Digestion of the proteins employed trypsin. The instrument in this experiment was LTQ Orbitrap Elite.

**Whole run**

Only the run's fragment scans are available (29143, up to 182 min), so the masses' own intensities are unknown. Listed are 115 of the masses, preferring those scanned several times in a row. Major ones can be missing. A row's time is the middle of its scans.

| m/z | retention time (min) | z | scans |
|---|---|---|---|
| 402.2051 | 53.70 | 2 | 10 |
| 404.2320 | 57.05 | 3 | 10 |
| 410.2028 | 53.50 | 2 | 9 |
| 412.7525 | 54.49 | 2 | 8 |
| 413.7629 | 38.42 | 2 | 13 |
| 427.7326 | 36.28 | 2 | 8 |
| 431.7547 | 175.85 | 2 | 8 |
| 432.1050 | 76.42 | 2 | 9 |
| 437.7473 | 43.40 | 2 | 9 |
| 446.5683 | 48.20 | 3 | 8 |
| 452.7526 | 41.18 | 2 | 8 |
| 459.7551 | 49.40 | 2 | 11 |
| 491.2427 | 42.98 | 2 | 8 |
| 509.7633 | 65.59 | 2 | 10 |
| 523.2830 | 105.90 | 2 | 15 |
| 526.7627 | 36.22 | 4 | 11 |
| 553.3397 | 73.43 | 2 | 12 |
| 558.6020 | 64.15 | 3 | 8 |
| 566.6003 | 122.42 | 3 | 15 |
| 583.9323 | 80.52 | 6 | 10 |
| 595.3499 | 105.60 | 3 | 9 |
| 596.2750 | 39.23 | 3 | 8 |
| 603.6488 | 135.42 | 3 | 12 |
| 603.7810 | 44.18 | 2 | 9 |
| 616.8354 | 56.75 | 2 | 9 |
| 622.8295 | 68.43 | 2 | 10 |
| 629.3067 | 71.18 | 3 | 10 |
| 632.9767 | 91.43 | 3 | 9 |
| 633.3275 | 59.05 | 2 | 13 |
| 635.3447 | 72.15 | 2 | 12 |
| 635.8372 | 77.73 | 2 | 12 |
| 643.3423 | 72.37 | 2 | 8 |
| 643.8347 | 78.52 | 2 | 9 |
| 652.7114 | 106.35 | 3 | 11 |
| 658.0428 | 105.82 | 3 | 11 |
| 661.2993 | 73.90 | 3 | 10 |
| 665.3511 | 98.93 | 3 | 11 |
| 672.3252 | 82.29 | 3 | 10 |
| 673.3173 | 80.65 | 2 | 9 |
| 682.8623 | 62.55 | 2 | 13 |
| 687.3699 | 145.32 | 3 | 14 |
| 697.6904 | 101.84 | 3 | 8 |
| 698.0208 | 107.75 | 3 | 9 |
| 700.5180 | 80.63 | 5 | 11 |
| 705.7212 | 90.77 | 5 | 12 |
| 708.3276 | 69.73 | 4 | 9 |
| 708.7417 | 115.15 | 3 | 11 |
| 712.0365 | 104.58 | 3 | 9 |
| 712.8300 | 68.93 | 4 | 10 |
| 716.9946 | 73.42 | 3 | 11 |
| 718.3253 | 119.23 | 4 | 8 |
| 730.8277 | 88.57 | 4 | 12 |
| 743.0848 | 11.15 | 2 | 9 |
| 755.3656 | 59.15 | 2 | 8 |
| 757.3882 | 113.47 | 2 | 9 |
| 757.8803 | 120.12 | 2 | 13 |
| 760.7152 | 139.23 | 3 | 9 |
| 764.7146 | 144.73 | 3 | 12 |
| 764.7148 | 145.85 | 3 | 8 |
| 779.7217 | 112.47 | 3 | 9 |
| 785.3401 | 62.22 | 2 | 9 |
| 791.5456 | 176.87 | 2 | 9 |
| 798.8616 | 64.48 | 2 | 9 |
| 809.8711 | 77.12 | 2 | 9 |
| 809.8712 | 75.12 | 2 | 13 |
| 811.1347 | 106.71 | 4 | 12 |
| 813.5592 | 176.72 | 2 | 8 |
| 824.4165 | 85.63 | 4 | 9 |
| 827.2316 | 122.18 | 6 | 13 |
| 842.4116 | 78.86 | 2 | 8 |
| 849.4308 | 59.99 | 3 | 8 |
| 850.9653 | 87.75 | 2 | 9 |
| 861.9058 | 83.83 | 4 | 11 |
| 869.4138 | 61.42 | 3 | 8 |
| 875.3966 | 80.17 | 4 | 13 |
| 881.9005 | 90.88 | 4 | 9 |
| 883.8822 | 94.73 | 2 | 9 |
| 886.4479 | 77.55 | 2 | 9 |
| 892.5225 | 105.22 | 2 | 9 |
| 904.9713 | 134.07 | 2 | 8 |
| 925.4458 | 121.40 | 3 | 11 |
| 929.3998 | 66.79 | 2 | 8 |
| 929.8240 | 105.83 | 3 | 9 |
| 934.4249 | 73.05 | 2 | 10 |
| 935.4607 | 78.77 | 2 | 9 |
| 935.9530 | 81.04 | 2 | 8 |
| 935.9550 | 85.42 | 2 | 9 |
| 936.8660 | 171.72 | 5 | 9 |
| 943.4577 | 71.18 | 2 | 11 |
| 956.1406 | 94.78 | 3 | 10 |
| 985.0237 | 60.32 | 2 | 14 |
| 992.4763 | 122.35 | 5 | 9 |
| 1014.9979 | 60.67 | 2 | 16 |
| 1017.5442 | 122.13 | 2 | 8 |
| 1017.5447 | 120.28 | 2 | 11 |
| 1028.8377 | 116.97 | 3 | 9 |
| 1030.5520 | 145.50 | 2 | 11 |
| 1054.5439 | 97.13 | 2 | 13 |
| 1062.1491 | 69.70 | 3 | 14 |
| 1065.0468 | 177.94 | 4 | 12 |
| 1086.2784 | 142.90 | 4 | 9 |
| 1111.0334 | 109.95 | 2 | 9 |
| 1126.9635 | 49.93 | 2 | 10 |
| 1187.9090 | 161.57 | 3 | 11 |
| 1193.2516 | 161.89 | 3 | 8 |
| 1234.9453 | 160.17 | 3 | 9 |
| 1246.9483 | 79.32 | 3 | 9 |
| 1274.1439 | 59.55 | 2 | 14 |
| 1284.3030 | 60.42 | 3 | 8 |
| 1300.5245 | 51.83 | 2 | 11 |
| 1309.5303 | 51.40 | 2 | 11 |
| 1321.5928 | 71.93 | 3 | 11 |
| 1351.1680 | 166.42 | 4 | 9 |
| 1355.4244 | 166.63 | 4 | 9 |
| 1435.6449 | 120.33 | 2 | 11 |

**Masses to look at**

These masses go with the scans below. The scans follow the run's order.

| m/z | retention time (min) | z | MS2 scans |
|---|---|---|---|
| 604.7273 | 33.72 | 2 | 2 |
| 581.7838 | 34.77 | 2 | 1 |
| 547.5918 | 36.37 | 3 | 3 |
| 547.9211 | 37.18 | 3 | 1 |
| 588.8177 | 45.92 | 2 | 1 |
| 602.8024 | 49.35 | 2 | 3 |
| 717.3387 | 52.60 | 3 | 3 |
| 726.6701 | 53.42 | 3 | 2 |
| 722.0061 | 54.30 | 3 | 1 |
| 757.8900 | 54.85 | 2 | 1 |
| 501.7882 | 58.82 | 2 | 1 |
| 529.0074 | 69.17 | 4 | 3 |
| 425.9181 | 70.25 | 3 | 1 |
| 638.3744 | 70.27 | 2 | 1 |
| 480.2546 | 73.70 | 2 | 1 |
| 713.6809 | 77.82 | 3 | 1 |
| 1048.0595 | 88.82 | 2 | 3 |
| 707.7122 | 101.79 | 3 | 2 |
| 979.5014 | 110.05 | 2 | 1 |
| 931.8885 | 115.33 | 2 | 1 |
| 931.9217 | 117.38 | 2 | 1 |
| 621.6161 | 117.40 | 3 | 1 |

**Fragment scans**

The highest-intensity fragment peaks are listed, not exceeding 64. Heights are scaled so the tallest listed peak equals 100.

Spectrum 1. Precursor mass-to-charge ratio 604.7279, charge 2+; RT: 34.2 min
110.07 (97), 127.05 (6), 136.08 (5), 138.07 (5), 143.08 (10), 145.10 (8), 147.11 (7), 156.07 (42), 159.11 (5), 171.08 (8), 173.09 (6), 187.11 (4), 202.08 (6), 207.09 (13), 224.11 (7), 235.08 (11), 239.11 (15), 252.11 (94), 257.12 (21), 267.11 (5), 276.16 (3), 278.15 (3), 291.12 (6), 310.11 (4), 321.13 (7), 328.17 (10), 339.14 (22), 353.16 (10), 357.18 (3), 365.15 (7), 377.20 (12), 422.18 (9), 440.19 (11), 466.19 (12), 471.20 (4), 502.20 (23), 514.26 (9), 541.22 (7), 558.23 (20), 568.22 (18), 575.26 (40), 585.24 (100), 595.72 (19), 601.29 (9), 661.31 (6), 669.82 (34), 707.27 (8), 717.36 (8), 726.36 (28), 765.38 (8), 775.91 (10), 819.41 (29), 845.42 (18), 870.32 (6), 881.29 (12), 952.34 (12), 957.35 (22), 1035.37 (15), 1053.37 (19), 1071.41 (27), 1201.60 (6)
Assignment: HNSYTC[Methylthio]EATH, 0.99
Peak labels: 585.24 is b5-H2O | 110.07 is imm(H) | 252.11 is b2 | 156.07 is y1 | 502.20 is b4 | 339.14 is b3 | 957.35 is y8 | 257.12 is y2 | 1053.37 is b9 | 595.72 is prec-H2O++ | 239.11 is y2-H2O | 1035.37 is b9-H2O | 952.34 is b8 | 881.29 is b7 | 466.19 is internal NSYT | 235.08 is b2-NH3 | 365.15 is internal NSY | 321.13 is b3-H2O | 224.11 is a2 | 202.08 is internal NS | 870.32 is y7 | 136.08 is imm(Y) | 138.07 is y1-H2O

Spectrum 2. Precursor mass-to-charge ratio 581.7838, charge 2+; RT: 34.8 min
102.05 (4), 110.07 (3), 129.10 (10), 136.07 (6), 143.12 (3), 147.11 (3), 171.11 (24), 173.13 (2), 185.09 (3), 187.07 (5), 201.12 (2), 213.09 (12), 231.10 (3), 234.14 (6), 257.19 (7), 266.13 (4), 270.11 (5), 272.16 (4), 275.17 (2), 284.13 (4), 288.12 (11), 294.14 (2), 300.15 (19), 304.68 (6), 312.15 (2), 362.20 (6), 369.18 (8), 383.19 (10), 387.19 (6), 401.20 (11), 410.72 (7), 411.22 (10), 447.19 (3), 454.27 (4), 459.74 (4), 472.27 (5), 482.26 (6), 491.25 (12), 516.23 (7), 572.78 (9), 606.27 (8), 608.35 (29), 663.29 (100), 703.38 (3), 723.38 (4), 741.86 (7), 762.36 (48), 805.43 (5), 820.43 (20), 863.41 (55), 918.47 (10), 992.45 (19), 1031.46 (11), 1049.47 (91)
Assignment: IGETVGDEQSK, 0.99
Peak labels: 663.29 is y6 | 1049.47 is y10 | 863.41 is y8 | 762.36 is y7 | 171.11 is b2 | 300.15 is b3 | 992.45 is y9 | 491.25 is y4 | 288.12 is internal GET | 401.20 is b4 | 1031.46 is y10-H2O | 129.10 is y1-H2O | 383.19 is b4-H2O | 572.78 is prec-H2O++ | 606.27 is y5 | 516.23 is y10-H2O++ | 234.14 is y2 | 362.20 is y3 | 387.19 is internal GETV | 482.26 is b5-H2O | 270.11 is internal GET-H2O | 187.07 is internal GE | 272.16 is a3 | 102.05 is imm(E) | 231.10 is internal ET | 143.12 is a2 | 147.11 is y1 | 201.12 is internal TV | 173.13 is internal TV-CO

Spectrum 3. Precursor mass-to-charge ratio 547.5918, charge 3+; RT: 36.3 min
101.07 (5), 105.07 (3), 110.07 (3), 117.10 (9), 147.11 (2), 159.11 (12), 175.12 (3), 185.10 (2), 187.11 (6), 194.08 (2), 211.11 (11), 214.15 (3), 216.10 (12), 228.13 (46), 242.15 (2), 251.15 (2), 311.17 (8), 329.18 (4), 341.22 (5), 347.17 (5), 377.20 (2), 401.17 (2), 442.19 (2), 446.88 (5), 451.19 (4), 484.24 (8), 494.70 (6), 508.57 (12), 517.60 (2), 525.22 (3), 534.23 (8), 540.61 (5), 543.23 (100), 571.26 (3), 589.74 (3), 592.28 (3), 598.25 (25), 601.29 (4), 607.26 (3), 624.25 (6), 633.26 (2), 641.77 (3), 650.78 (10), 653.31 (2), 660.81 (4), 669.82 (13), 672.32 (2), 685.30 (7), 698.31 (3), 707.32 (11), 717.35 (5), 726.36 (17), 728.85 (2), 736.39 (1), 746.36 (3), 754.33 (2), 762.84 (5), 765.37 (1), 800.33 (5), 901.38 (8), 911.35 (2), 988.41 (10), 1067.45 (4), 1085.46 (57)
Assignment: VQISQPSTDNSHGDR, 0.99
Peak labels: 543.23 is y10++ | 1085.46 is y10 | 228.13 is b2 | 598.25 is y11-H2O++ | 216.10 is internal SQ | 707.32 is y13++ | 211.11 is b2-NH3 | 650.78 is y12++ | 988.41 is y9 | 901.38 is y8 | 534.23 is y10-H2O++ | 311.17 is internal QIS-H2O | 685.30 is y6 | 494.70 is y9++ | 800.33 is y7 | 762.84 is y14-NH3++ | 341.22 is b3 | 101.07 is imm(Q) | 347.17 is y3 | 451.19 is y8++ | 329.18 is internal QIS | 1067.45 is y10-H2O | 698.31 is y13-H2O++ | 571.26 is y5 | 175.12 is y1 | 110.07 is imm(H) | 641.77 is y12-H2O++ | 607.26 is y11++ | 401.17 is internal PSTD | 442.19 is y8-H2O++

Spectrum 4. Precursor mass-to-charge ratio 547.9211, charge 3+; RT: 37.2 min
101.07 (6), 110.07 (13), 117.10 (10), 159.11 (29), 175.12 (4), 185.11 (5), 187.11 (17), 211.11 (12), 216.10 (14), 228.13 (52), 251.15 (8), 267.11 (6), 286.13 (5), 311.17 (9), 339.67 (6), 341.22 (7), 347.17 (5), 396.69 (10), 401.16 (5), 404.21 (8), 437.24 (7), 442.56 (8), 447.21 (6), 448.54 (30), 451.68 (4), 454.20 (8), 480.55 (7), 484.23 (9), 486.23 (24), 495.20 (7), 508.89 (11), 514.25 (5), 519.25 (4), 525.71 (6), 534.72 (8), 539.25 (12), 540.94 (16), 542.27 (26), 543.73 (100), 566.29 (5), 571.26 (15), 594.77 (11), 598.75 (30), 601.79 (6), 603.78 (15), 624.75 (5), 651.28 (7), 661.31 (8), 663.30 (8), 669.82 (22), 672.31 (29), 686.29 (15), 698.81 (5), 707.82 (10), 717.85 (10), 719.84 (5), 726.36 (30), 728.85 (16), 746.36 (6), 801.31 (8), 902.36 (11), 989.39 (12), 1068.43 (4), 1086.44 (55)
Relative to scan 3, this peptide measures about 0.99 Da heavier. The peaks in common include that scan's b2, b3, y1, y3 and y5. Moved by the same mass, divided by the ion's charge: scan 3's y6 to 686.29, y7 to 801.31, y8 to 902.36, y8++ to 451.68, y9 to 989.39.
Assignment: VQISQPSTDN[Deamidated]SHGDR, 0.99
Peak labels: 543.73 is y10++ | 1086.44 is y10 | 228.13 is b2 | 598.75 is y11-H2O++ | 571.26 is y5 | 686.29 is y6 | 216.10 is internal SQ | 110.07 is imm(H) | 989.39 is y9 | 211.11 is b2-NH3 | 902.36 is y8 | 707.82 is y13++ | 484.23 is y4 | 534.72 is y10-H2O++ | 801.31 is y7 | 495.20 is y9++ | 651.28 is y12++ | 341.22 is b3 | 101.07 is imm(Q) | 401.16 is y7++ | 347.17 is y3 | 698.81 is y13-H2O++ | 286.13 is y5++ | 175.12 is y1 | 451.68 is y8++ | 1068.43 is y10-H2O

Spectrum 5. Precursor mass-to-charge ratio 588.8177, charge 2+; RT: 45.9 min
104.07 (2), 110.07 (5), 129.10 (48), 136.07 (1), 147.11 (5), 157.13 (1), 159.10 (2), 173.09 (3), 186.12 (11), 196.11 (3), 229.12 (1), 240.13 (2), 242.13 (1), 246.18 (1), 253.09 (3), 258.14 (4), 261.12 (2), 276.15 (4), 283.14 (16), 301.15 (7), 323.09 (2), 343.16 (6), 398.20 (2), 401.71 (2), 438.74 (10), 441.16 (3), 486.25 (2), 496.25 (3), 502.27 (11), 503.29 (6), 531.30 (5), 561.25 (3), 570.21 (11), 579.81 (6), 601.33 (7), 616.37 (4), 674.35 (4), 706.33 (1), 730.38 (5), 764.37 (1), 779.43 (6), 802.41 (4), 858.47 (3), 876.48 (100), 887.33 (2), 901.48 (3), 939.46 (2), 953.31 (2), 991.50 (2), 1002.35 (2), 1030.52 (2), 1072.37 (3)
Assignment: DGKPYIQVEK, 0.99
Peak labels: 876.48 is y7 | 129.10 is y1-H2O | 283.14 is b3-H2O | 186.12 is internal GK | 438.74 is y7++ | 601.33 is internal PYIQV | 301.15 is b3 | 503.29 is y4 | 779.43 is y6 | 579.81 is prec-H2O++ | 531.30 is y9++ | 147.11 is y1 | 730.38 is internal PYIQVE | 258.14 is y2-H2O | 616.37 is y5 | 276.15 is y2 | 674.35 is b6 | 802.41 is b7 | 858.47 is y7-H2O | 901.48 is b8 | 401.71 is b7++ | 261.12 is internal PY | 1030.52 is b9 | 398.20 is b4 | 486.25 is y4-NH3 | 136.07 is imm(Y) | 229.12 is internal VE

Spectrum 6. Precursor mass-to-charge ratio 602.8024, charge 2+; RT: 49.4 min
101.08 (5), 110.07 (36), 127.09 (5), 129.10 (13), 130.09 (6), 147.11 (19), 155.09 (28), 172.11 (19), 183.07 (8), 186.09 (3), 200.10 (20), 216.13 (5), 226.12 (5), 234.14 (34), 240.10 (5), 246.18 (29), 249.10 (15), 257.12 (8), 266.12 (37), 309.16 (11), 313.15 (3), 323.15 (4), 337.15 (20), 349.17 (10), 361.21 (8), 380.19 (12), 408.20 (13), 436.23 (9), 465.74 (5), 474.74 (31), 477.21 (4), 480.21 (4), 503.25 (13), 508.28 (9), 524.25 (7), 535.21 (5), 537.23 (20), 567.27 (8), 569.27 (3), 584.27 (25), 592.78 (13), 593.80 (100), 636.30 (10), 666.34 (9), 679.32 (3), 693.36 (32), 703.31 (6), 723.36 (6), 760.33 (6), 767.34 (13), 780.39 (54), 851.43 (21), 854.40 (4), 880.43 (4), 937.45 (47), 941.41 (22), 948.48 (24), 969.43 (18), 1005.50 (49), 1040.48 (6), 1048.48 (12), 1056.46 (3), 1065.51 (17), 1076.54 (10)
Assignment: QAGPASGQFDVK, 0.99
Peak labels: 593.80 is prec-H2O++ | 780.39 is y7 | 1005.50 is y10 | 693.36 is y6 | 474.74 is y9++ | 246.18 is y2 | 948.48 is y9 | 941.41 is b10-H2O | 851.43 is y8 | 200.10 is b2 | 337.15 is b4-NH3 | 172.11 is a2 | 147.11 is y1 | 503.25 is y10++ | 1076.54 is y11 | 508.28 is y4 | 257.12 is b3 | 361.21 is y3 | 183.07 is b2-NH3 | 130.09 is y1-NH3 | 1040.48 is b11-H2O | 226.12 is internal AGP | 240.10 is b3-NH3 | 465.74 is y9-H2O++ | 679.32 is b8-H2O | 313.15 is internal GPAS | 569.27 is b7

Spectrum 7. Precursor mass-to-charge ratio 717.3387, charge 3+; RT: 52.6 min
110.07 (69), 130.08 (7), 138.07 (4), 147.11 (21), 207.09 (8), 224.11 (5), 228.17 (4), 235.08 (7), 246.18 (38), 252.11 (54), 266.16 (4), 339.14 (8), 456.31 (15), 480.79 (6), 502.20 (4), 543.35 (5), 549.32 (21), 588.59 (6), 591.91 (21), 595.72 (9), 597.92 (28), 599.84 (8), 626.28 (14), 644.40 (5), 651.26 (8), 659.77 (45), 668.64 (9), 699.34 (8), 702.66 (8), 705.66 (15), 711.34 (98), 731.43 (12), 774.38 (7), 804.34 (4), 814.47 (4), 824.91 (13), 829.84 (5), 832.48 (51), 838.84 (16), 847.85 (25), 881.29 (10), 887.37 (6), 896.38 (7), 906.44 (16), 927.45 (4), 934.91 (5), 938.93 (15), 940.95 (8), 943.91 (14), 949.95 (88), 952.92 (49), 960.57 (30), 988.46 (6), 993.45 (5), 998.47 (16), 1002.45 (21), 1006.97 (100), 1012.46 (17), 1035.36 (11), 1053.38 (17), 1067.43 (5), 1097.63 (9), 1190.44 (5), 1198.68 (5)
Relative to scan 1, the neutral mass is about 941.55 Da heavier. The peaks in common include that scan's b2, b3, b4, b7 and b9. Moved by the same mass: scan 1's y1 to 1097.63 (y10 here), y2 to 1198.68 (y11 here).
Assignment: HNSYTC[Methylthio]EATHKTSTSPIVK, 0.99
Peak labels: 1006.97 is y18++ | 711.34 is prec-H2O+++ | 949.95 is y17++ | 110.07 is imm(H) | 252.11 is b2 | 832.48 is y8 | 952.92 is b17++ | 659.77 is b11++ | 246.18 is y2 | 960.57 is y9 | 847.85 is b15++ | 147.11 is y1 | 1002.45 is b18++ | 549.32 is y10++ | 1053.38 is b9 | 998.47 is y18-NH3++ | 838.84 is b15-H2O++ | 906.44 is y16++ | 456.31 is y4 | 943.91 is b17-H2O++ | 824.91 is y15++ | 731.43 is y7 | 1035.36 is b9-H2O | 881.29 is b7 | 595.72 is b10++ | 1097.63 is y10 | 651.26 is b11-NH3++ | 599.84 is y11++ | 940.95 is y17-H2O++ | 339.14 is b3 | 235.08 is b2-NH3 | 896.38 is b16++ | 774.38 is y14++ | 480.79 is y9++ | 887.37 is b16-H2O++ | 993.45 is b18-H2O++ | 543.35 is y5 | 224.11 is a2 | 644.40 is y6 | 1190.44 is b10 | 1198.68 is y11 | 804.34 is b14++ | 228.17 is y2-H2O | 266.16 is internal HK | 814.47 is y8-H2O | 502.20 is b4

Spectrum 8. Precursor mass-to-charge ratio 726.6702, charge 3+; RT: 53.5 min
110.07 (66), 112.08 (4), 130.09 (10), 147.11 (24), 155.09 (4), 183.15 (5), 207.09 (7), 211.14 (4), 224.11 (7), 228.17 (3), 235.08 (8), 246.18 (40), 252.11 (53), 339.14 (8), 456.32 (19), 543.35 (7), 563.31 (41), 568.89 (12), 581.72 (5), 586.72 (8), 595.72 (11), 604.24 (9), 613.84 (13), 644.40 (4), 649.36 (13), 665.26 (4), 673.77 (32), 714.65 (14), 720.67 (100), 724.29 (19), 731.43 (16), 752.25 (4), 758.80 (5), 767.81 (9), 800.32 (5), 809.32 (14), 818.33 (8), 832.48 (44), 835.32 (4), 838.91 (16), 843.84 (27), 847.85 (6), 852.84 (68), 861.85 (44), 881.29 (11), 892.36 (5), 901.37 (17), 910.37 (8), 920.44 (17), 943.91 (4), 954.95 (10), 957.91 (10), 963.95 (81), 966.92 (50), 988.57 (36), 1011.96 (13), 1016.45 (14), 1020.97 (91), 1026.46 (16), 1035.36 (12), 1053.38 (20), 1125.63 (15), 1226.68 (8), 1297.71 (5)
Against scan 7, the neutral mass is about 27.99 Da heavier. Recurring here: scan 7's b10++, y1, y2, y4, y5, y6, y7 and y8. Shifted by that mass, divided by the ion's charge: that scan's b11++ to 673.77, b14++ to 818.33, b15++ to 861.85, b16++ to 910.37, b17++ to 966.92.
Assignment: HNSYTC[Methylthio]EATHK[Formyl]TSTSPIVK, 0.90
Peak labels: 720.67 is prec-H2O+++ | 1020.97 is y18++ | 963.95 is y17++ | 852.84 is b15-H2O++ | 110.07 is imm(H) | 252.11 is b2 | 966.92 is b17++ | 861.85 is b15++ | 832.48 is y8 | 246.18 is y2 | 988.57 is y9 | 673.77 is b11++ | 147.11 is y1 | 1053.38 is b9 | 724.29 is b12++ | 456.32 is y4 | 901.37 is b16-H2O++ | 920.44 is y16++ | 838.91 is y15++ | 731.43 is y7 | 1125.63 is y10 | 809.32 is b14-H2O++ | 1016.45 is b18++ | 649.36 is y12++ | 613.84 is y11++ | 1011.96 is y18-H2O++ | 1035.36 is b9-H2O | 595.72 is b10++ | 881.29 is b7 | 957.91 is b17-H2O++ | 954.95 is y17-H2O++ | 130.09 is y1-NH3 | 767.81 is b13++ | 910.37 is b16++ | 586.72 is b10-H2O++ | 339.14 is b3 | 235.08 is b2-NH3 | 818.33 is b14++ | 1226.68 is y11 | 543.35 is y5 | 224.11 is a2 | 183.15 is internal PI-CO | 1297.71 is y12 | 758.80 is b13-H2O++ | 644.40 is y6 | 752.25 is b6 | 211.14 is internal PI | 665.26 is b11-NH3++ | 228.17 is y2-H2O

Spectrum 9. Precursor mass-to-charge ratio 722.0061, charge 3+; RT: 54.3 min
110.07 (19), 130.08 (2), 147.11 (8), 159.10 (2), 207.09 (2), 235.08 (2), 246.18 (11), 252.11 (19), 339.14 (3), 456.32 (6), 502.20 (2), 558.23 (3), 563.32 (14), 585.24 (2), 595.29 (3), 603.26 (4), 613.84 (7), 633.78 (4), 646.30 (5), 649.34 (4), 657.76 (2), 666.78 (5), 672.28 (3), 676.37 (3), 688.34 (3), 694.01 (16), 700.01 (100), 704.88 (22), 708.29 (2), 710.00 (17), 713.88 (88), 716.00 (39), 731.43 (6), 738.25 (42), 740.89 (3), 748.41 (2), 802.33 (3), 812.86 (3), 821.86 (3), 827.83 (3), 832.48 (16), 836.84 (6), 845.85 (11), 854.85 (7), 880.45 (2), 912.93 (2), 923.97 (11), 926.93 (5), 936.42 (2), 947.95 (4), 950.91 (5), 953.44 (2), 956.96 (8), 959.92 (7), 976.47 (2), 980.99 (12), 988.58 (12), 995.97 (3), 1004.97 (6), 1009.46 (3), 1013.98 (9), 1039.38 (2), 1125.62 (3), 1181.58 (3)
Against scan 7, the neutral mass is about 14.00 Da heavier. The peaks in common include that scan's b2, b3, b4, y1, y2, y4, y7 and y8. Shifted by that mass, divided by the ion's charge: scan 7's b11++ to 666.78, b15++ to 854.85, b17++ to 959.92, b18++ to 1009.46, y17++ to 956.96.
Assignment: HNSYTC[Methylthio]E[Methyl]ATHKTSTSPIVK, 0.60; else HNSYTC[Methylthio]EATHK[Methyl]TSTSPIVK, 0.25
Same sequence; the site is what is uncertain.
Peak labels (top candidate): 716.00 is prec-H2O+++ | 110.07 is imm(H) | 252.11 is b2 | 832.48 is y8 | 246.18 is y2 | 845.85 is b15-H2O++ | 1013.98 is y18++ | 147.11 is y1 | 956.96 is y17++ | 854.85 is b15++ | 959.92 is b17++ | 731.43 is y7 | 456.32 is y4 | 1004.97 is y18-H2O++ | 950.91 is b17-H2O++ | 666.78 is b11++ | 603.26 is b5 | 947.95 is y17-H2O++ | 1009.46 is b18++ | 339.14 is b3 | 802.33 is b14-H2O++ | 657.76 is b11-H2O++ | 130.08 is y1-NH3 | 502.20 is b4 | 708.29 is b12-H2O++ | 235.08 is b2-NH3 | 585.24 is b5-H2O

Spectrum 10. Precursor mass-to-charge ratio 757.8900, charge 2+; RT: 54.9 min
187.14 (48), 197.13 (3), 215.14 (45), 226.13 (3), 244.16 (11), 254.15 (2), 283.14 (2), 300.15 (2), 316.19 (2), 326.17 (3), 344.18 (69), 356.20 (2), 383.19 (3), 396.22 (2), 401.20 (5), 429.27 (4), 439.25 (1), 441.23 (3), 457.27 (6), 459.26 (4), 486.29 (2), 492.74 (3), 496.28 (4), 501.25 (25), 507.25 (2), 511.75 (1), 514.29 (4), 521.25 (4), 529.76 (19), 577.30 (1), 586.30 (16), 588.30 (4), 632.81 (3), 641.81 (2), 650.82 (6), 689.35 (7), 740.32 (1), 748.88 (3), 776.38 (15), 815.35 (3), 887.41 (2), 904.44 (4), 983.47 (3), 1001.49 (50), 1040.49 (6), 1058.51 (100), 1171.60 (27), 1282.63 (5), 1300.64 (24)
Assignment: TIEIGPQSTENTPK, 0.99
Peak labels: 1058.51 is y10 | 344.18 is b3 | 1001.49 is y9 | 187.14 is a2 | 215.14 is b2 | 1171.60 is y11 | 501.25 is y9++ | 1300.64 is y12 | 529.76 is y10++ | 586.30 is y11++ | 776.38 is y7 | 244.16 is y2 | 689.35 is y6 | 457.27 is b4 | 1040.49 is y10-H2O | 650.82 is y12++ | 1282.63 is y12-H2O | 521.25 is y10-NH3++ | 514.29 is b5 | 429.27 is a4 | 904.44 is y8 | 496.28 is b5-H2O | 459.26 is y4 | 588.30 is y5 | 197.13 is b2-H2O | 748.88 is prec-H2O++ | 326.17 is b3-H2O | 983.47 is y9-H2O | 492.74 is y9-NH3++ | 396.22 is internal IGPQ | 887.41 is y8-NH3 | 300.15 is internal EIG | 641.81 is y12-H2O++ | 316.19 is a3 | 486.29 is a5 | 439.25 is b4-H2O | 577.30 is y11-H2O++

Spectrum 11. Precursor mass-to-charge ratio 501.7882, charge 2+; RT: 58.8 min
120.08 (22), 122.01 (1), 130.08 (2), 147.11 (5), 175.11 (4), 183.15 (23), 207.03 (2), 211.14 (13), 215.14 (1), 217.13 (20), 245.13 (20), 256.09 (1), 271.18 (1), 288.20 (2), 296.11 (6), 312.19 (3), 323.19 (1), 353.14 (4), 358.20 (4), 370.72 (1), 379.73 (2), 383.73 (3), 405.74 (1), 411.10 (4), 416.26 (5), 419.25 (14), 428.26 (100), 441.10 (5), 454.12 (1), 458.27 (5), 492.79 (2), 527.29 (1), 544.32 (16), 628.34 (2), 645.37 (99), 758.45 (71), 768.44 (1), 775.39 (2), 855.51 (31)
Assignment: FPITQQLR, 0.99
Peak labels: 428.26 is y7++ | 645.37 is y5 | 758.45 is y6 | 855.51 is y7 | 183.15 is internal PI-CO | 120.08 is imm(F) | 245.13 is b2 | 217.13 is a2 | 544.32 is y4 | 419.25 is y7-H2O++ | 211.14 is internal PI | 416.26 is y3 | 312.19 is internal PIT | 628.34 is y5-NH3 | 288.20 is y2 | 492.79 is prec-H2O++ | 379.73 is y6++ | 271.18 is y2-NH3 | 323.19 is y5++ | 527.29 is y4-NH3 | 215.14 is internal IT | 370.72 is y6-H2O++

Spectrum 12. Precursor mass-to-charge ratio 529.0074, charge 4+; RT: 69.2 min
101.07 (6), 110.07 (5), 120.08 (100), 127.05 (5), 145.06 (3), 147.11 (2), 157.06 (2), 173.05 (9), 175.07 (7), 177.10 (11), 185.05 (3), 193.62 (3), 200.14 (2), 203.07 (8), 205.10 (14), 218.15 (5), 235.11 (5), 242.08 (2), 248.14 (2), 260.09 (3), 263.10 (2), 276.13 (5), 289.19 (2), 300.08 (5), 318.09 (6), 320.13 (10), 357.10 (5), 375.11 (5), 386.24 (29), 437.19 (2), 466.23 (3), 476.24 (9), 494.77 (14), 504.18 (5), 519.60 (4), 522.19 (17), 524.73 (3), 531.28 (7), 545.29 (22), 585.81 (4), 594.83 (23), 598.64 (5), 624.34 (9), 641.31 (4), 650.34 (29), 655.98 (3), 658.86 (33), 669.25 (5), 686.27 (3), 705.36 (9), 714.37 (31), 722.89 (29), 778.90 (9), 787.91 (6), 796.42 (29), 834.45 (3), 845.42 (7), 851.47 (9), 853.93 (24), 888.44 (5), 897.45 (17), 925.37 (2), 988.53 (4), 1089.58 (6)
Assignment: FGDSDFQQVTHQVTHPAAK, 0.99
Peak labels: 120.08 is imm(F) | 658.86 is y12++ | 714.37 is y13-NH3++ | 722.89 is y13++ | 650.34 is y12-NH3++ | 796.42 is y14++ | 386.24 is y4 | 853.93 is y15++ | 594.83 is y11++ | 545.29 is y10++ | 897.45 is y16++ | 522.19 is b5 | 494.77 is y9++ | 205.10 is b2 | 177.10 is a2 | 320.13 is b3 | 851.47 is y8 | 624.34 is y6 | 203.07 is internal DS | 845.42 is y15-NH3++ | 531.28 is y14+++ | 175.07 is internal DS-CO | 787.91 is y14-NH3++ | 1089.58 is y10 | 101.07 is imm(Q) | 318.09 is internal DSD | 504.18 is b5-H2O | 235.11 is internal DF-CO | 598.64 is y16+++ | 669.25 is b6 | 218.15 is y2 | 888.44 is y16-H2O++ | 375.11 is internal GDSD | 110.07 is imm(H) | 276.13 is internal FQ | 300.08 is internal DSD-H2O | 585.81 is y11-H2O++ | 988.53 is y9 | 260.09 is internal GDS | 655.98 is y18+++ | 193.62 is y4++ | 185.05 is internal DS-H2O | 834.45 is y8-NH3 | 289.19 is y3 | 200.14 is y2-H2O | 925.37 is b8 | 242.08 is internal GDS-H2O | 248.14 is internal FQ-CO | 147.11 is y1 | 263.10 is internal DF

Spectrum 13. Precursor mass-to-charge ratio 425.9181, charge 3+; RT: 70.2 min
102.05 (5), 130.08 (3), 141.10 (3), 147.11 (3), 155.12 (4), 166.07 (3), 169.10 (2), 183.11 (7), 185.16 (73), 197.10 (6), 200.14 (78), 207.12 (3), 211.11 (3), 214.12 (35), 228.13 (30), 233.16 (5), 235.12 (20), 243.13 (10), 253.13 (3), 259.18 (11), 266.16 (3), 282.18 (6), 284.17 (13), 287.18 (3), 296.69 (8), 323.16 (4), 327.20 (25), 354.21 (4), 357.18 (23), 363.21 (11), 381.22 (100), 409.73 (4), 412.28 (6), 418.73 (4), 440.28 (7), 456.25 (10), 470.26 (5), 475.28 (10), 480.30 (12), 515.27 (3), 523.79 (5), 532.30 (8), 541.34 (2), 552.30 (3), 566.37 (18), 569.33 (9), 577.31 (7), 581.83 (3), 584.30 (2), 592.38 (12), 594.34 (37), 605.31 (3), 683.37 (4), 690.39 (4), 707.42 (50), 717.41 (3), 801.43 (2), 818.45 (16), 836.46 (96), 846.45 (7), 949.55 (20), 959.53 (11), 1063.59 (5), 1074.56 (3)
Assignment: IVNIEINVPHK, 0.99
Peak labels: 381.22 is y3 | 836.46 is y7 | 200.14 is internal NI-CO | 185.16 is a2 | 707.42 is y6 | 594.34 is y5 | 228.13 is internal NI | 327.20 is b3 | 357.18 is internal NIE | 235.12 is internal PH | 949.55 is y8 | 818.45 is y7-H2O | 284.17 is y2 | 480.30 is y4 | 363.21 is y3-H2O | 475.28 is y8++ | 456.25 is internal VNIE | 243.13 is internal IE | 569.33 is b5 | 532.30 is y9++ | 577.31 is y5-NH3 | 470.26 is internal NIEI | 1063.59 is y9 | 102.05 is imm(E) | 523.79 is y9-NH3++ | 354.21 is y6++ | 409.73 is y7-H2O++ | 418.73 is y7++ | 690.39 is y6-NH3 | 147.11 is y1 | 266.16 is y2-H2O | 581.83 is y10++ | 552.30 is b5-NH3 | 207.12 is internal PH-CO | 541.34 is a5

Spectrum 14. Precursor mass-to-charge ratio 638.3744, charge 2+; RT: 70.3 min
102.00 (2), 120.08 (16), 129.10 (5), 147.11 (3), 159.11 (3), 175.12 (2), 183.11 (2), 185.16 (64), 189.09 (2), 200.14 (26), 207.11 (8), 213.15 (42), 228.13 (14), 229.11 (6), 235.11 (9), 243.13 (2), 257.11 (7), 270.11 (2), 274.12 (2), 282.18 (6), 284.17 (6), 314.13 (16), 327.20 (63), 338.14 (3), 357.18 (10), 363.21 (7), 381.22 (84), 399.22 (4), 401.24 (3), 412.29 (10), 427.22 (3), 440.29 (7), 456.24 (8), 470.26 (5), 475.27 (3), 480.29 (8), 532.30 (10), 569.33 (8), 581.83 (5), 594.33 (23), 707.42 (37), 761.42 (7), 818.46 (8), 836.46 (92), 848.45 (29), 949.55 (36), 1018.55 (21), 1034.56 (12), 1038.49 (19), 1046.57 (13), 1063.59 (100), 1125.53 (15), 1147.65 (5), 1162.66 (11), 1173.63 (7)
Same neutral mass as scan 13, in a different charge state and at about the same time. Recurring here: scan 13's y5, y6, y7, y8, y8++, y9, y9++ and y10++.
Assignment: IVNIEINVPHK, 0.99
Peak labels: 1063.59 is y9 | 836.46 is y7 | 381.22 is y3 | 185.16 is a2 | 327.20 is b3 | 707.42 is y6 | 949.55 is y8 | 200.14 is internal NI-CO | 594.33 is y5 | 228.13 is internal NI | 1046.57 is y9-NH3 | 1162.66 is y10 | 532.30 is y9++ | 357.18 is internal NIE | 412.29 is a4 | 569.33 is b5 | 818.46 is y7-H2O | 456.24 is internal VNIE | 480.29 is y4 | 440.29 is b4 | 363.21 is y3-H2O | 284.17 is y2 | 470.26 is internal NIEI | 581.83 is y10++ | 129.10 is y1-H2O | 475.27 is y8++ | 147.11 is y1 | 243.13 is internal IE

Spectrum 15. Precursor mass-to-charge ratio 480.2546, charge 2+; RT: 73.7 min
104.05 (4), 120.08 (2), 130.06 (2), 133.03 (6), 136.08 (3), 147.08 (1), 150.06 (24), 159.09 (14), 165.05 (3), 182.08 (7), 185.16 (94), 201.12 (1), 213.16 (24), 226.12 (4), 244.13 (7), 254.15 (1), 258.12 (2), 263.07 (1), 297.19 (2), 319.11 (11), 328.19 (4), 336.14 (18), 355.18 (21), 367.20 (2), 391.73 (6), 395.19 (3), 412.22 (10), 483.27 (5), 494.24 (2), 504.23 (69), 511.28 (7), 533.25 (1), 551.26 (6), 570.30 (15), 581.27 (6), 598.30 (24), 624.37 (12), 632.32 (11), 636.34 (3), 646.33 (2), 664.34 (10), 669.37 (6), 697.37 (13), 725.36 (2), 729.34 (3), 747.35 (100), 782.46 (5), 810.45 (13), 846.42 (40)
Assignment: LVDKPAWM, 0.50; else IVDKPAWM, 0.50
I/L variants: identical fragment masses.
Peak labels (top candidate): 747.35 is y6 | 185.16 is a2 | 504.23 is y4 | 846.42 is y7 | 150.06 is y1 | 213.16 is b2 | 355.18 is internal PAW | 336.14 is y2 | 159.09 is imm(W) | 810.45 is b7 | 624.37 is b6 | 632.32 is y5 | 412.22 is internal DKPA | 244.13 is internal DK | 782.46 is a7 | 483.27 is internal KPAW | 104.05 is imm(M) | 328.19 is b3 | 729.34 is y6-H2O | 258.12 is internal AW | 297.19 is internal KPA

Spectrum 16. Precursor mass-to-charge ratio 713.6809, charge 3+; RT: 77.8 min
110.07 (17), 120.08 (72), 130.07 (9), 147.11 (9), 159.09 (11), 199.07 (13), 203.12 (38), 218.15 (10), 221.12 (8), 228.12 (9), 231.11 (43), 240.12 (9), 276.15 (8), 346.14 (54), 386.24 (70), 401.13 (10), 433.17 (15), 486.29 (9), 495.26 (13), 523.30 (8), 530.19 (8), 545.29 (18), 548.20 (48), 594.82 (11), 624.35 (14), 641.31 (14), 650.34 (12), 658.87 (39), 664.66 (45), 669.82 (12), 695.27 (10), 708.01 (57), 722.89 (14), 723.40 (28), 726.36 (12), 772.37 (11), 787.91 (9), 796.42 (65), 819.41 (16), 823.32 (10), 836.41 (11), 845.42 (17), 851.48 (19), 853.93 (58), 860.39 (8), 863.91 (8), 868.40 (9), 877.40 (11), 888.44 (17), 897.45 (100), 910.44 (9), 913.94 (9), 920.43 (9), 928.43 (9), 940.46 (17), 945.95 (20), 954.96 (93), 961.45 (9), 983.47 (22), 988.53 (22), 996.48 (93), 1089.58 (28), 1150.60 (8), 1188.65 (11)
Compared with scan 12, this peptide measures about 26.02 Da heavier. The peaks in common include that scan's y9, y10, y10++, y11++, y13++, y14++, y15++ and y16++. Moved by the same mass: scan 12's b2 to 231.11, b3 to 346.14, b5 to 548.20, b6 to 695.27.
Assignment: [Delta:H(2)C(2)]-FGDSDFQQVTHQVTHPAAK, 0.85
Peak labels: 897.45 is y16++ | 954.96 is y17++ | 120.08 is imm(F) | 386.24 is y4 | 796.42 is y14++ | 853.93 is y15++ | 708.01 is prec-NH3+++ | 346.14 is b3 | 548.20 is b5 | 231.11 is b2 | 203.12 is a2 | 1089.58 is y10 | 988.53 is y9 | 983.47 is y18++ | 945.95 is y17-H2O++ | 851.48 is y8 | 545.29 is y10++ | 888.44 is y16-H2O++ | 110.07 is imm(H) | 845.42 is y15-NH3++ | 433.17 is b4 | 624.35 is y6 | 722.89 is y13++ | 650.34 is y12-NH3++ | 877.40 is b15++ | 594.82 is y11++ | 1188.65 is y11 | 695.27 is b6 | 823.32 is b7 | 218.15 is y2 | 147.11 is y1 | 961.45 is b17++ | 787.91 is y14-NH3++ | 868.40 is b15-H2O++ | 530.19 is b5-H2O | 523.30 is y5

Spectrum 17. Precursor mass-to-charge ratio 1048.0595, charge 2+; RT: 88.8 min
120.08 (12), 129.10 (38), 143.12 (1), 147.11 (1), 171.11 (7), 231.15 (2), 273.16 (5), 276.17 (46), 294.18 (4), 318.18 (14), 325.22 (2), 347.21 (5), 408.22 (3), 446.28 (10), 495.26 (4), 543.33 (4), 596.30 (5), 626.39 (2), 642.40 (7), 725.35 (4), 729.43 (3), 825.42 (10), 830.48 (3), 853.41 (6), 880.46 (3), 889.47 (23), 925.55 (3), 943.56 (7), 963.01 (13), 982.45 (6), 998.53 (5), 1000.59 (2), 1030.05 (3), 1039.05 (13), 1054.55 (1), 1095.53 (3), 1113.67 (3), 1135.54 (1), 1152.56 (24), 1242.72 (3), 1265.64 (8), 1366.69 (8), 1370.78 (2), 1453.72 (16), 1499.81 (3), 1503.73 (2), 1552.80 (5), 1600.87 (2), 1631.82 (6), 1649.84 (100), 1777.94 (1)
Assignment: VAFKPVSTIGLEQETSNFK, 0.99
Peak labels: 1649.84 is y15 | 276.17 is y2-H2O | 129.10 is y1-H2O | 1152.56 is y10 | 889.47 is y16++ | 1453.72 is y13 | 318.18 is b3 | 1039.05 is prec-H2O++ | 963.01 is y17++ | 120.08 is imm(F) | 446.28 is b4 | 825.42 is y15++ | 1265.64 is y11 | 1366.69 is y12 | 642.40 is b6 | 943.56 is b9 | 171.11 is b2 | 982.45 is y8 | 1631.82 is y15-H2O | 853.41 is y7 | 347.21 is internal AFK | 596.30 is y5 | 1552.80 is y14 | 998.53 is y18++ | 495.26 is y4 | 543.33 is b5 | 725.35 is y6 | 294.18 is y2 | 1095.53 is y9 | 830.48 is b8 | 925.55 is b9-H2O | 729.43 is b7 | 1113.67 is b11 | 880.46 is y16-H2O++ | 1242.72 is b12 | 1499.81 is b14 | 408.22 is y3 | 1600.87 is b15 | 1370.78 is b13 | 1000.59 is b10 | 325.22 is internal KPV | 1777.94 is y16 | 143.12 is a2 | 1135.54 is y10-NH3 | 147.11 is y1

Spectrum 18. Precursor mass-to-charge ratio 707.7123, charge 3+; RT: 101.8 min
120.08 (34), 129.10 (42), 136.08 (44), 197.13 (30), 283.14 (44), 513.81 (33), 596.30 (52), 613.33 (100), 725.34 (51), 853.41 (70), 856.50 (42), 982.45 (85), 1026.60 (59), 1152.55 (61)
Assignment: [Delta:H(2)C(2)]-VAFKPVSTIGLEQETSNFK, 0.35
Peak labels: 982.45 is y8 | 853.41 is y7 | 1152.55 is y10 | 1026.60 is b10 | 596.30 is y5 | 725.34 is y6 | 129.10 is y1-H2O | 856.50 is b8 | 120.08 is imm(F) | 513.81 is b10++ | 197.13 is b2

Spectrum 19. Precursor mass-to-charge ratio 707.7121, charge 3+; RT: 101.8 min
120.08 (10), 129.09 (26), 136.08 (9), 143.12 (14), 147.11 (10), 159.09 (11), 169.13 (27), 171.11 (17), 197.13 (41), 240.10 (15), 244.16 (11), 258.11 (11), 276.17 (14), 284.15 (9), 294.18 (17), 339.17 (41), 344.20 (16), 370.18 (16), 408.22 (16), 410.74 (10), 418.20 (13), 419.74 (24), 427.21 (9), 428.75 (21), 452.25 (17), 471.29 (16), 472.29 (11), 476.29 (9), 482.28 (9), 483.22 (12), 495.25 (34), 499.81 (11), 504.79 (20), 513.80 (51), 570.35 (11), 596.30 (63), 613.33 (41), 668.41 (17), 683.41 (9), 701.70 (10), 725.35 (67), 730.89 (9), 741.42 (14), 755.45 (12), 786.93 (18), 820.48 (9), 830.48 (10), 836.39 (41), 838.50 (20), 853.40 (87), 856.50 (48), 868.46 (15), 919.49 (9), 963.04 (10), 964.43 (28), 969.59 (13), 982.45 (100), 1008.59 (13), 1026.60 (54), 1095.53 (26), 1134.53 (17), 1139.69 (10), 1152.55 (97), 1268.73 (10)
Against scan 17, this peptide measures about 26.01 Da heavier. Recurring here: scan 17's y3, y4, y5, y6, y7, y8, y9 and y10. Moved by the same mass: that scan's b2 to 197.13, b3 to 344.20, b4 to 472.29, b6 to 668.41, b7 to 755.45.
Assignment: [Delta:H(2)C(2)]-VAFKPVSTIGLEQETSNFK, 0.85
Peak labels: 982.45 is y8 | 1152.55 is y10 | 853.40 is y7 | 725.35 is y6 | 596.30 is y5 | 1026.60 is b10 | 513.80 is b10++ | 856.50 is b8 | 197.13 is b2 | 836.39 is y7-NH3 | 495.25 is y4 | 964.43 is y8-H2O | 169.13 is a2 | 1095.53 is y9 | 419.74 is b8-H2O++ | 428.75 is b8++ | 504.79 is b10-H2O++ | 294.18 is y2 | 1134.53 is y10-H2O | 668.41 is b6 | 408.22 is y3 | 344.20 is b3 | 276.17 is b5-H2O++ | 418.20 is y7-H2O++ | 1008.59 is b10-H2O | 969.59 is b9 | 755.45 is b7 | 472.29 is b4 | 570.35 is b11++ | 120.08 is imm(F) | 1139.69 is b11 | 701.70 is prec-H2O+++ | 147.11 is y1 | 1268.73 is b12 | 476.29 is b9-H2O++ | 427.21 is y7++

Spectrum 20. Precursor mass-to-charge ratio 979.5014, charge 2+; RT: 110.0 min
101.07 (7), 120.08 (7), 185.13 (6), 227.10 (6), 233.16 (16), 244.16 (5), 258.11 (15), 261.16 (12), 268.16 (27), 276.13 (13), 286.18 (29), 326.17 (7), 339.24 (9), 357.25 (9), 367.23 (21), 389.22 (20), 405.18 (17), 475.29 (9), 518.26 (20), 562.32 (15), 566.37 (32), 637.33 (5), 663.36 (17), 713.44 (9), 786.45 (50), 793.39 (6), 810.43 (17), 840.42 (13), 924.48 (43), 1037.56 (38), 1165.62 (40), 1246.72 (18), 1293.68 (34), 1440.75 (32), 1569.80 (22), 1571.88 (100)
Assignment: LFQEFQQLNFTSSQLK, 0.99
Peak labels: 924.48 is y8 | 1165.62 is y10 | 1037.56 is y9 | 1293.68 is y11 | 1440.75 is y12 | 1569.80 is y13 | 518.26 is b4 | 389.22 is b3 | 663.36 is y6 | 405.18 is internal FQE | 810.43 is y7 | 233.16 is a2 | 562.32 is y5 | 258.11 is internal QE | 840.42 is y14-H2O++ | 276.13 is internal FQ | 261.16 is b2 | 475.29 is y4 | 101.07 is imm(Q) | 120.08 is imm(F) | 793.39 is b6

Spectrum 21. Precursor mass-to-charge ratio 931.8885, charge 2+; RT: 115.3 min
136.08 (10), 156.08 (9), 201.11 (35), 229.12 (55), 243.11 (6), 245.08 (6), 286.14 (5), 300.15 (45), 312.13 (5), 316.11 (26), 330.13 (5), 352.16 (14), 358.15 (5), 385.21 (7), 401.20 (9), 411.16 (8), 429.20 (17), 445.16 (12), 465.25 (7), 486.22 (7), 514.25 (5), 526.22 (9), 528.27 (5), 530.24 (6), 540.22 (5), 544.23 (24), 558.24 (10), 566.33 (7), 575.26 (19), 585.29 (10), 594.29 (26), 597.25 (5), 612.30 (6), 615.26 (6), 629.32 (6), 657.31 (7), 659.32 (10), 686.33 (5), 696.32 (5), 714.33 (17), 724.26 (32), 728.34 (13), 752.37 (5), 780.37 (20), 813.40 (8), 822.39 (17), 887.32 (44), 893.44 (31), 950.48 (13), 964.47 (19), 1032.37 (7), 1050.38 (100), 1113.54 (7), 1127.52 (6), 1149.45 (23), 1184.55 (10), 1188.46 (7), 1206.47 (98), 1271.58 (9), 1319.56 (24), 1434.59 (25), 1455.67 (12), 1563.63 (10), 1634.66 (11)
Assignment: VEAEDLGVYYC[Methylthio]FQGSH, 0.99
Peak labels: 1050.38 is y8 | 1206.47 is y10 | 229.12 is b2 | 887.32 is y7 | 724.26 is y6 | 316.11 is internal AED | 1434.59 is y12 | 544.23 is b5 | 1319.56 is y11 | 1149.45 is y9 | 575.26 is y5 | 714.33 is b7 | 429.20 is b4 | 445.16 is internal EAED | 1634.66 is y14 | 136.08 is imm(Y) | 401.20 is a4 | 156.08 is y1 | 526.22 is b5-H2O | 411.16 is y4-NH3 | 813.40 is b8 | 1032.37 is y8-H2O | 385.21 is internal DLGV | 657.31 is b6 | 1188.46 is y10-H2O | 629.32 is a6 | 243.11 is y2 | 245.08 is internal ED | 330.13 is internal EAE | 286.14 is internal DLG | 696.32 is b7-H2O | 686.33 is a7

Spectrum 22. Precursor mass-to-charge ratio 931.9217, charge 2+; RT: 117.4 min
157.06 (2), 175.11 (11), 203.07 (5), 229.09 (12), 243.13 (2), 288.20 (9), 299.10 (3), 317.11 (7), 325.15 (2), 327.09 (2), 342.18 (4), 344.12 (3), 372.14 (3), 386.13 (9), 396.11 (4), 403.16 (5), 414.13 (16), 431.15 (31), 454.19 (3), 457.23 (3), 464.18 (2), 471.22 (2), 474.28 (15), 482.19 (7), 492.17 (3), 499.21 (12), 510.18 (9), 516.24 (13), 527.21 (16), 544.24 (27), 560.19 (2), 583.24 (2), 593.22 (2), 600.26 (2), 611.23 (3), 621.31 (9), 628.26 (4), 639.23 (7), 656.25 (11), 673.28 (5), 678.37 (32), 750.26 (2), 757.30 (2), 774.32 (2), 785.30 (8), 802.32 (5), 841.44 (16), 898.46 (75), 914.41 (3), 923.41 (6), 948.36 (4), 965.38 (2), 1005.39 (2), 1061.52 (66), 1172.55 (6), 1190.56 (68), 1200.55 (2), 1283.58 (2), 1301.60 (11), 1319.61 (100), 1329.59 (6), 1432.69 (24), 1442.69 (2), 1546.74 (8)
Assignment: SDNNLEEYGYGFWLR, 0.99
Peak labels: 1319.61 is y10 | 898.46 is y7 | 1190.56 is y9 | 1061.52 is y8 | 678.37 is y5 | 431.15 is b4 | 544.24 is b5 | 1432.69 is y11 | 841.44 is y6 | 527.21 is b5-NH3 | 414.13 is b4-NH3 | 474.28 is y3 | 516.24 is a5 | 229.09 is internal NN | 1301.60 is y10-H2O | 656.25 is b6-NH3 | 288.20 is y2 | 1546.74 is y12 | 785.30 is b7-NH3 | 317.11 is b3 | 1172.55 is y9-H2O | 923.41 is prec-NH3++ | 203.07 is b2 | 673.28 is b6 | 403.16 is a4 | 802.32 is b7 | 342.18 is internal NNL | 948.36 is b8-NH3 | 344.12 is internal DNN | 299.10 is b3-H2O | 471.22 is internal NNLE | 965.38 is b8 | 1005.39 is b9-NH3

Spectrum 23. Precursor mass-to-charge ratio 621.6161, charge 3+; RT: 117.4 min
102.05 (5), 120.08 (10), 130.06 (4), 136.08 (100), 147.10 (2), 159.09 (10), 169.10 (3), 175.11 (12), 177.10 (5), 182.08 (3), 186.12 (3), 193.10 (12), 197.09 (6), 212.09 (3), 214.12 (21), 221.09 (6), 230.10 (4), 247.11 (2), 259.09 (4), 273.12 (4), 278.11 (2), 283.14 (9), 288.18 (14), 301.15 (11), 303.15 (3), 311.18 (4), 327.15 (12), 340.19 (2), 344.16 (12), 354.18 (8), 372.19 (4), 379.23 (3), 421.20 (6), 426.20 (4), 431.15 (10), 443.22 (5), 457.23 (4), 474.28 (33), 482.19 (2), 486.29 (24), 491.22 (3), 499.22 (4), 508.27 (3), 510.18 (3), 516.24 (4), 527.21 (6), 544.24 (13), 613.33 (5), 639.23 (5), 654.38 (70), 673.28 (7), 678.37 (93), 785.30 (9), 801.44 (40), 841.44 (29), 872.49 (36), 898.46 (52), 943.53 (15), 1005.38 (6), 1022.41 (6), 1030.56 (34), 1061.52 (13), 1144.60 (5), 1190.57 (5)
Same neutral mass as scan 22, at another charge and at about the same time. Recurring here: scan 22's b4, b5, b6, y5, y6, y7, y8 and y9.
Assignment: SDNNLEEYGYGFWLR, 0.99
Peak labels: 136.08 is imm(Y) | 678.37 is y5 | 898.46 is y7 | 841.44 is y6 | 1061.52 is y8 | 544.24 is b5 | 193.10 is internal YG-CO | 159.09 is imm(W) | 120.08 is imm(F) | 431.15 is b4 | 785.30 is b7-NH3 | 673.28 is b6 | 221.09 is internal YG | 527.21 is b5-NH3 | 1022.41 is b9 | 1005.38 is b9-NH3 | 1190.57 is y9 | 102.05 is imm(E) | 311.18 is y4++ | 516.24 is a5 | 259.09 is internal EE | 278.11 is internal GYG

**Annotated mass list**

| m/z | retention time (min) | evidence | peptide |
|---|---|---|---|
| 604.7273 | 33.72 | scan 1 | HNSYTC[Methylthio]EATH |
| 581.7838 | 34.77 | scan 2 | IGETVGDEQSK |
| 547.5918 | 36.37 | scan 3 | VQISQPSTDNSHGDR |
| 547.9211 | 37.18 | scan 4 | VQISQPSTDN[Deamidated]SHGDR |
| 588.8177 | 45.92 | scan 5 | DGKPYIQVEK |
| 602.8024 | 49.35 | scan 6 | QAGPASGQFDVK |
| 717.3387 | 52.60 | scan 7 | HNSYTC[Methylthio]EATHKTSTSPIVK |
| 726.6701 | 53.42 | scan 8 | HNSYTC[Methylthio]EATHK[Formyl]TSTSPIVK |
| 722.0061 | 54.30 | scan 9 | HNSYTC[Methylthio]E[Methyl]ATHKTSTSPIVK (site uncertain) |
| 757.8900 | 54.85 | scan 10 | TIEIGPQSTENTPK |
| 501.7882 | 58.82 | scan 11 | FPITQQLR |
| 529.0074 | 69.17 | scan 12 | FGDSDFQQVTHQVTHPAAK |
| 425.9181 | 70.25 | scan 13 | IVNIEINVPHK |
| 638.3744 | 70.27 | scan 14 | IVNIEINVPHK |
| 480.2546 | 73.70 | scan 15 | LVDKPAWM (I or L uncertain) |
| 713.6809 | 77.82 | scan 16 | [Delta:H(2)C(2)]-FGDSDFQQVTHQVTHPAAK |
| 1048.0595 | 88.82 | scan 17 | VAFKPVSTIGLEQETSNFK |
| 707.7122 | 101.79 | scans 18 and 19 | [Delta:H(2)C(2)]-VAFKPVSTIGLEQETSNFK |
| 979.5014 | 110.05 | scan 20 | LFQEFQQLNFTSSQLK |
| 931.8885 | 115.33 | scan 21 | VEAEDLGVYYC[Methylthio]FQGSH |
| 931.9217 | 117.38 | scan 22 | SDNNLEEYGYGFWLR |
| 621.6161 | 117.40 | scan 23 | SDNNLEEYGYGFWLR |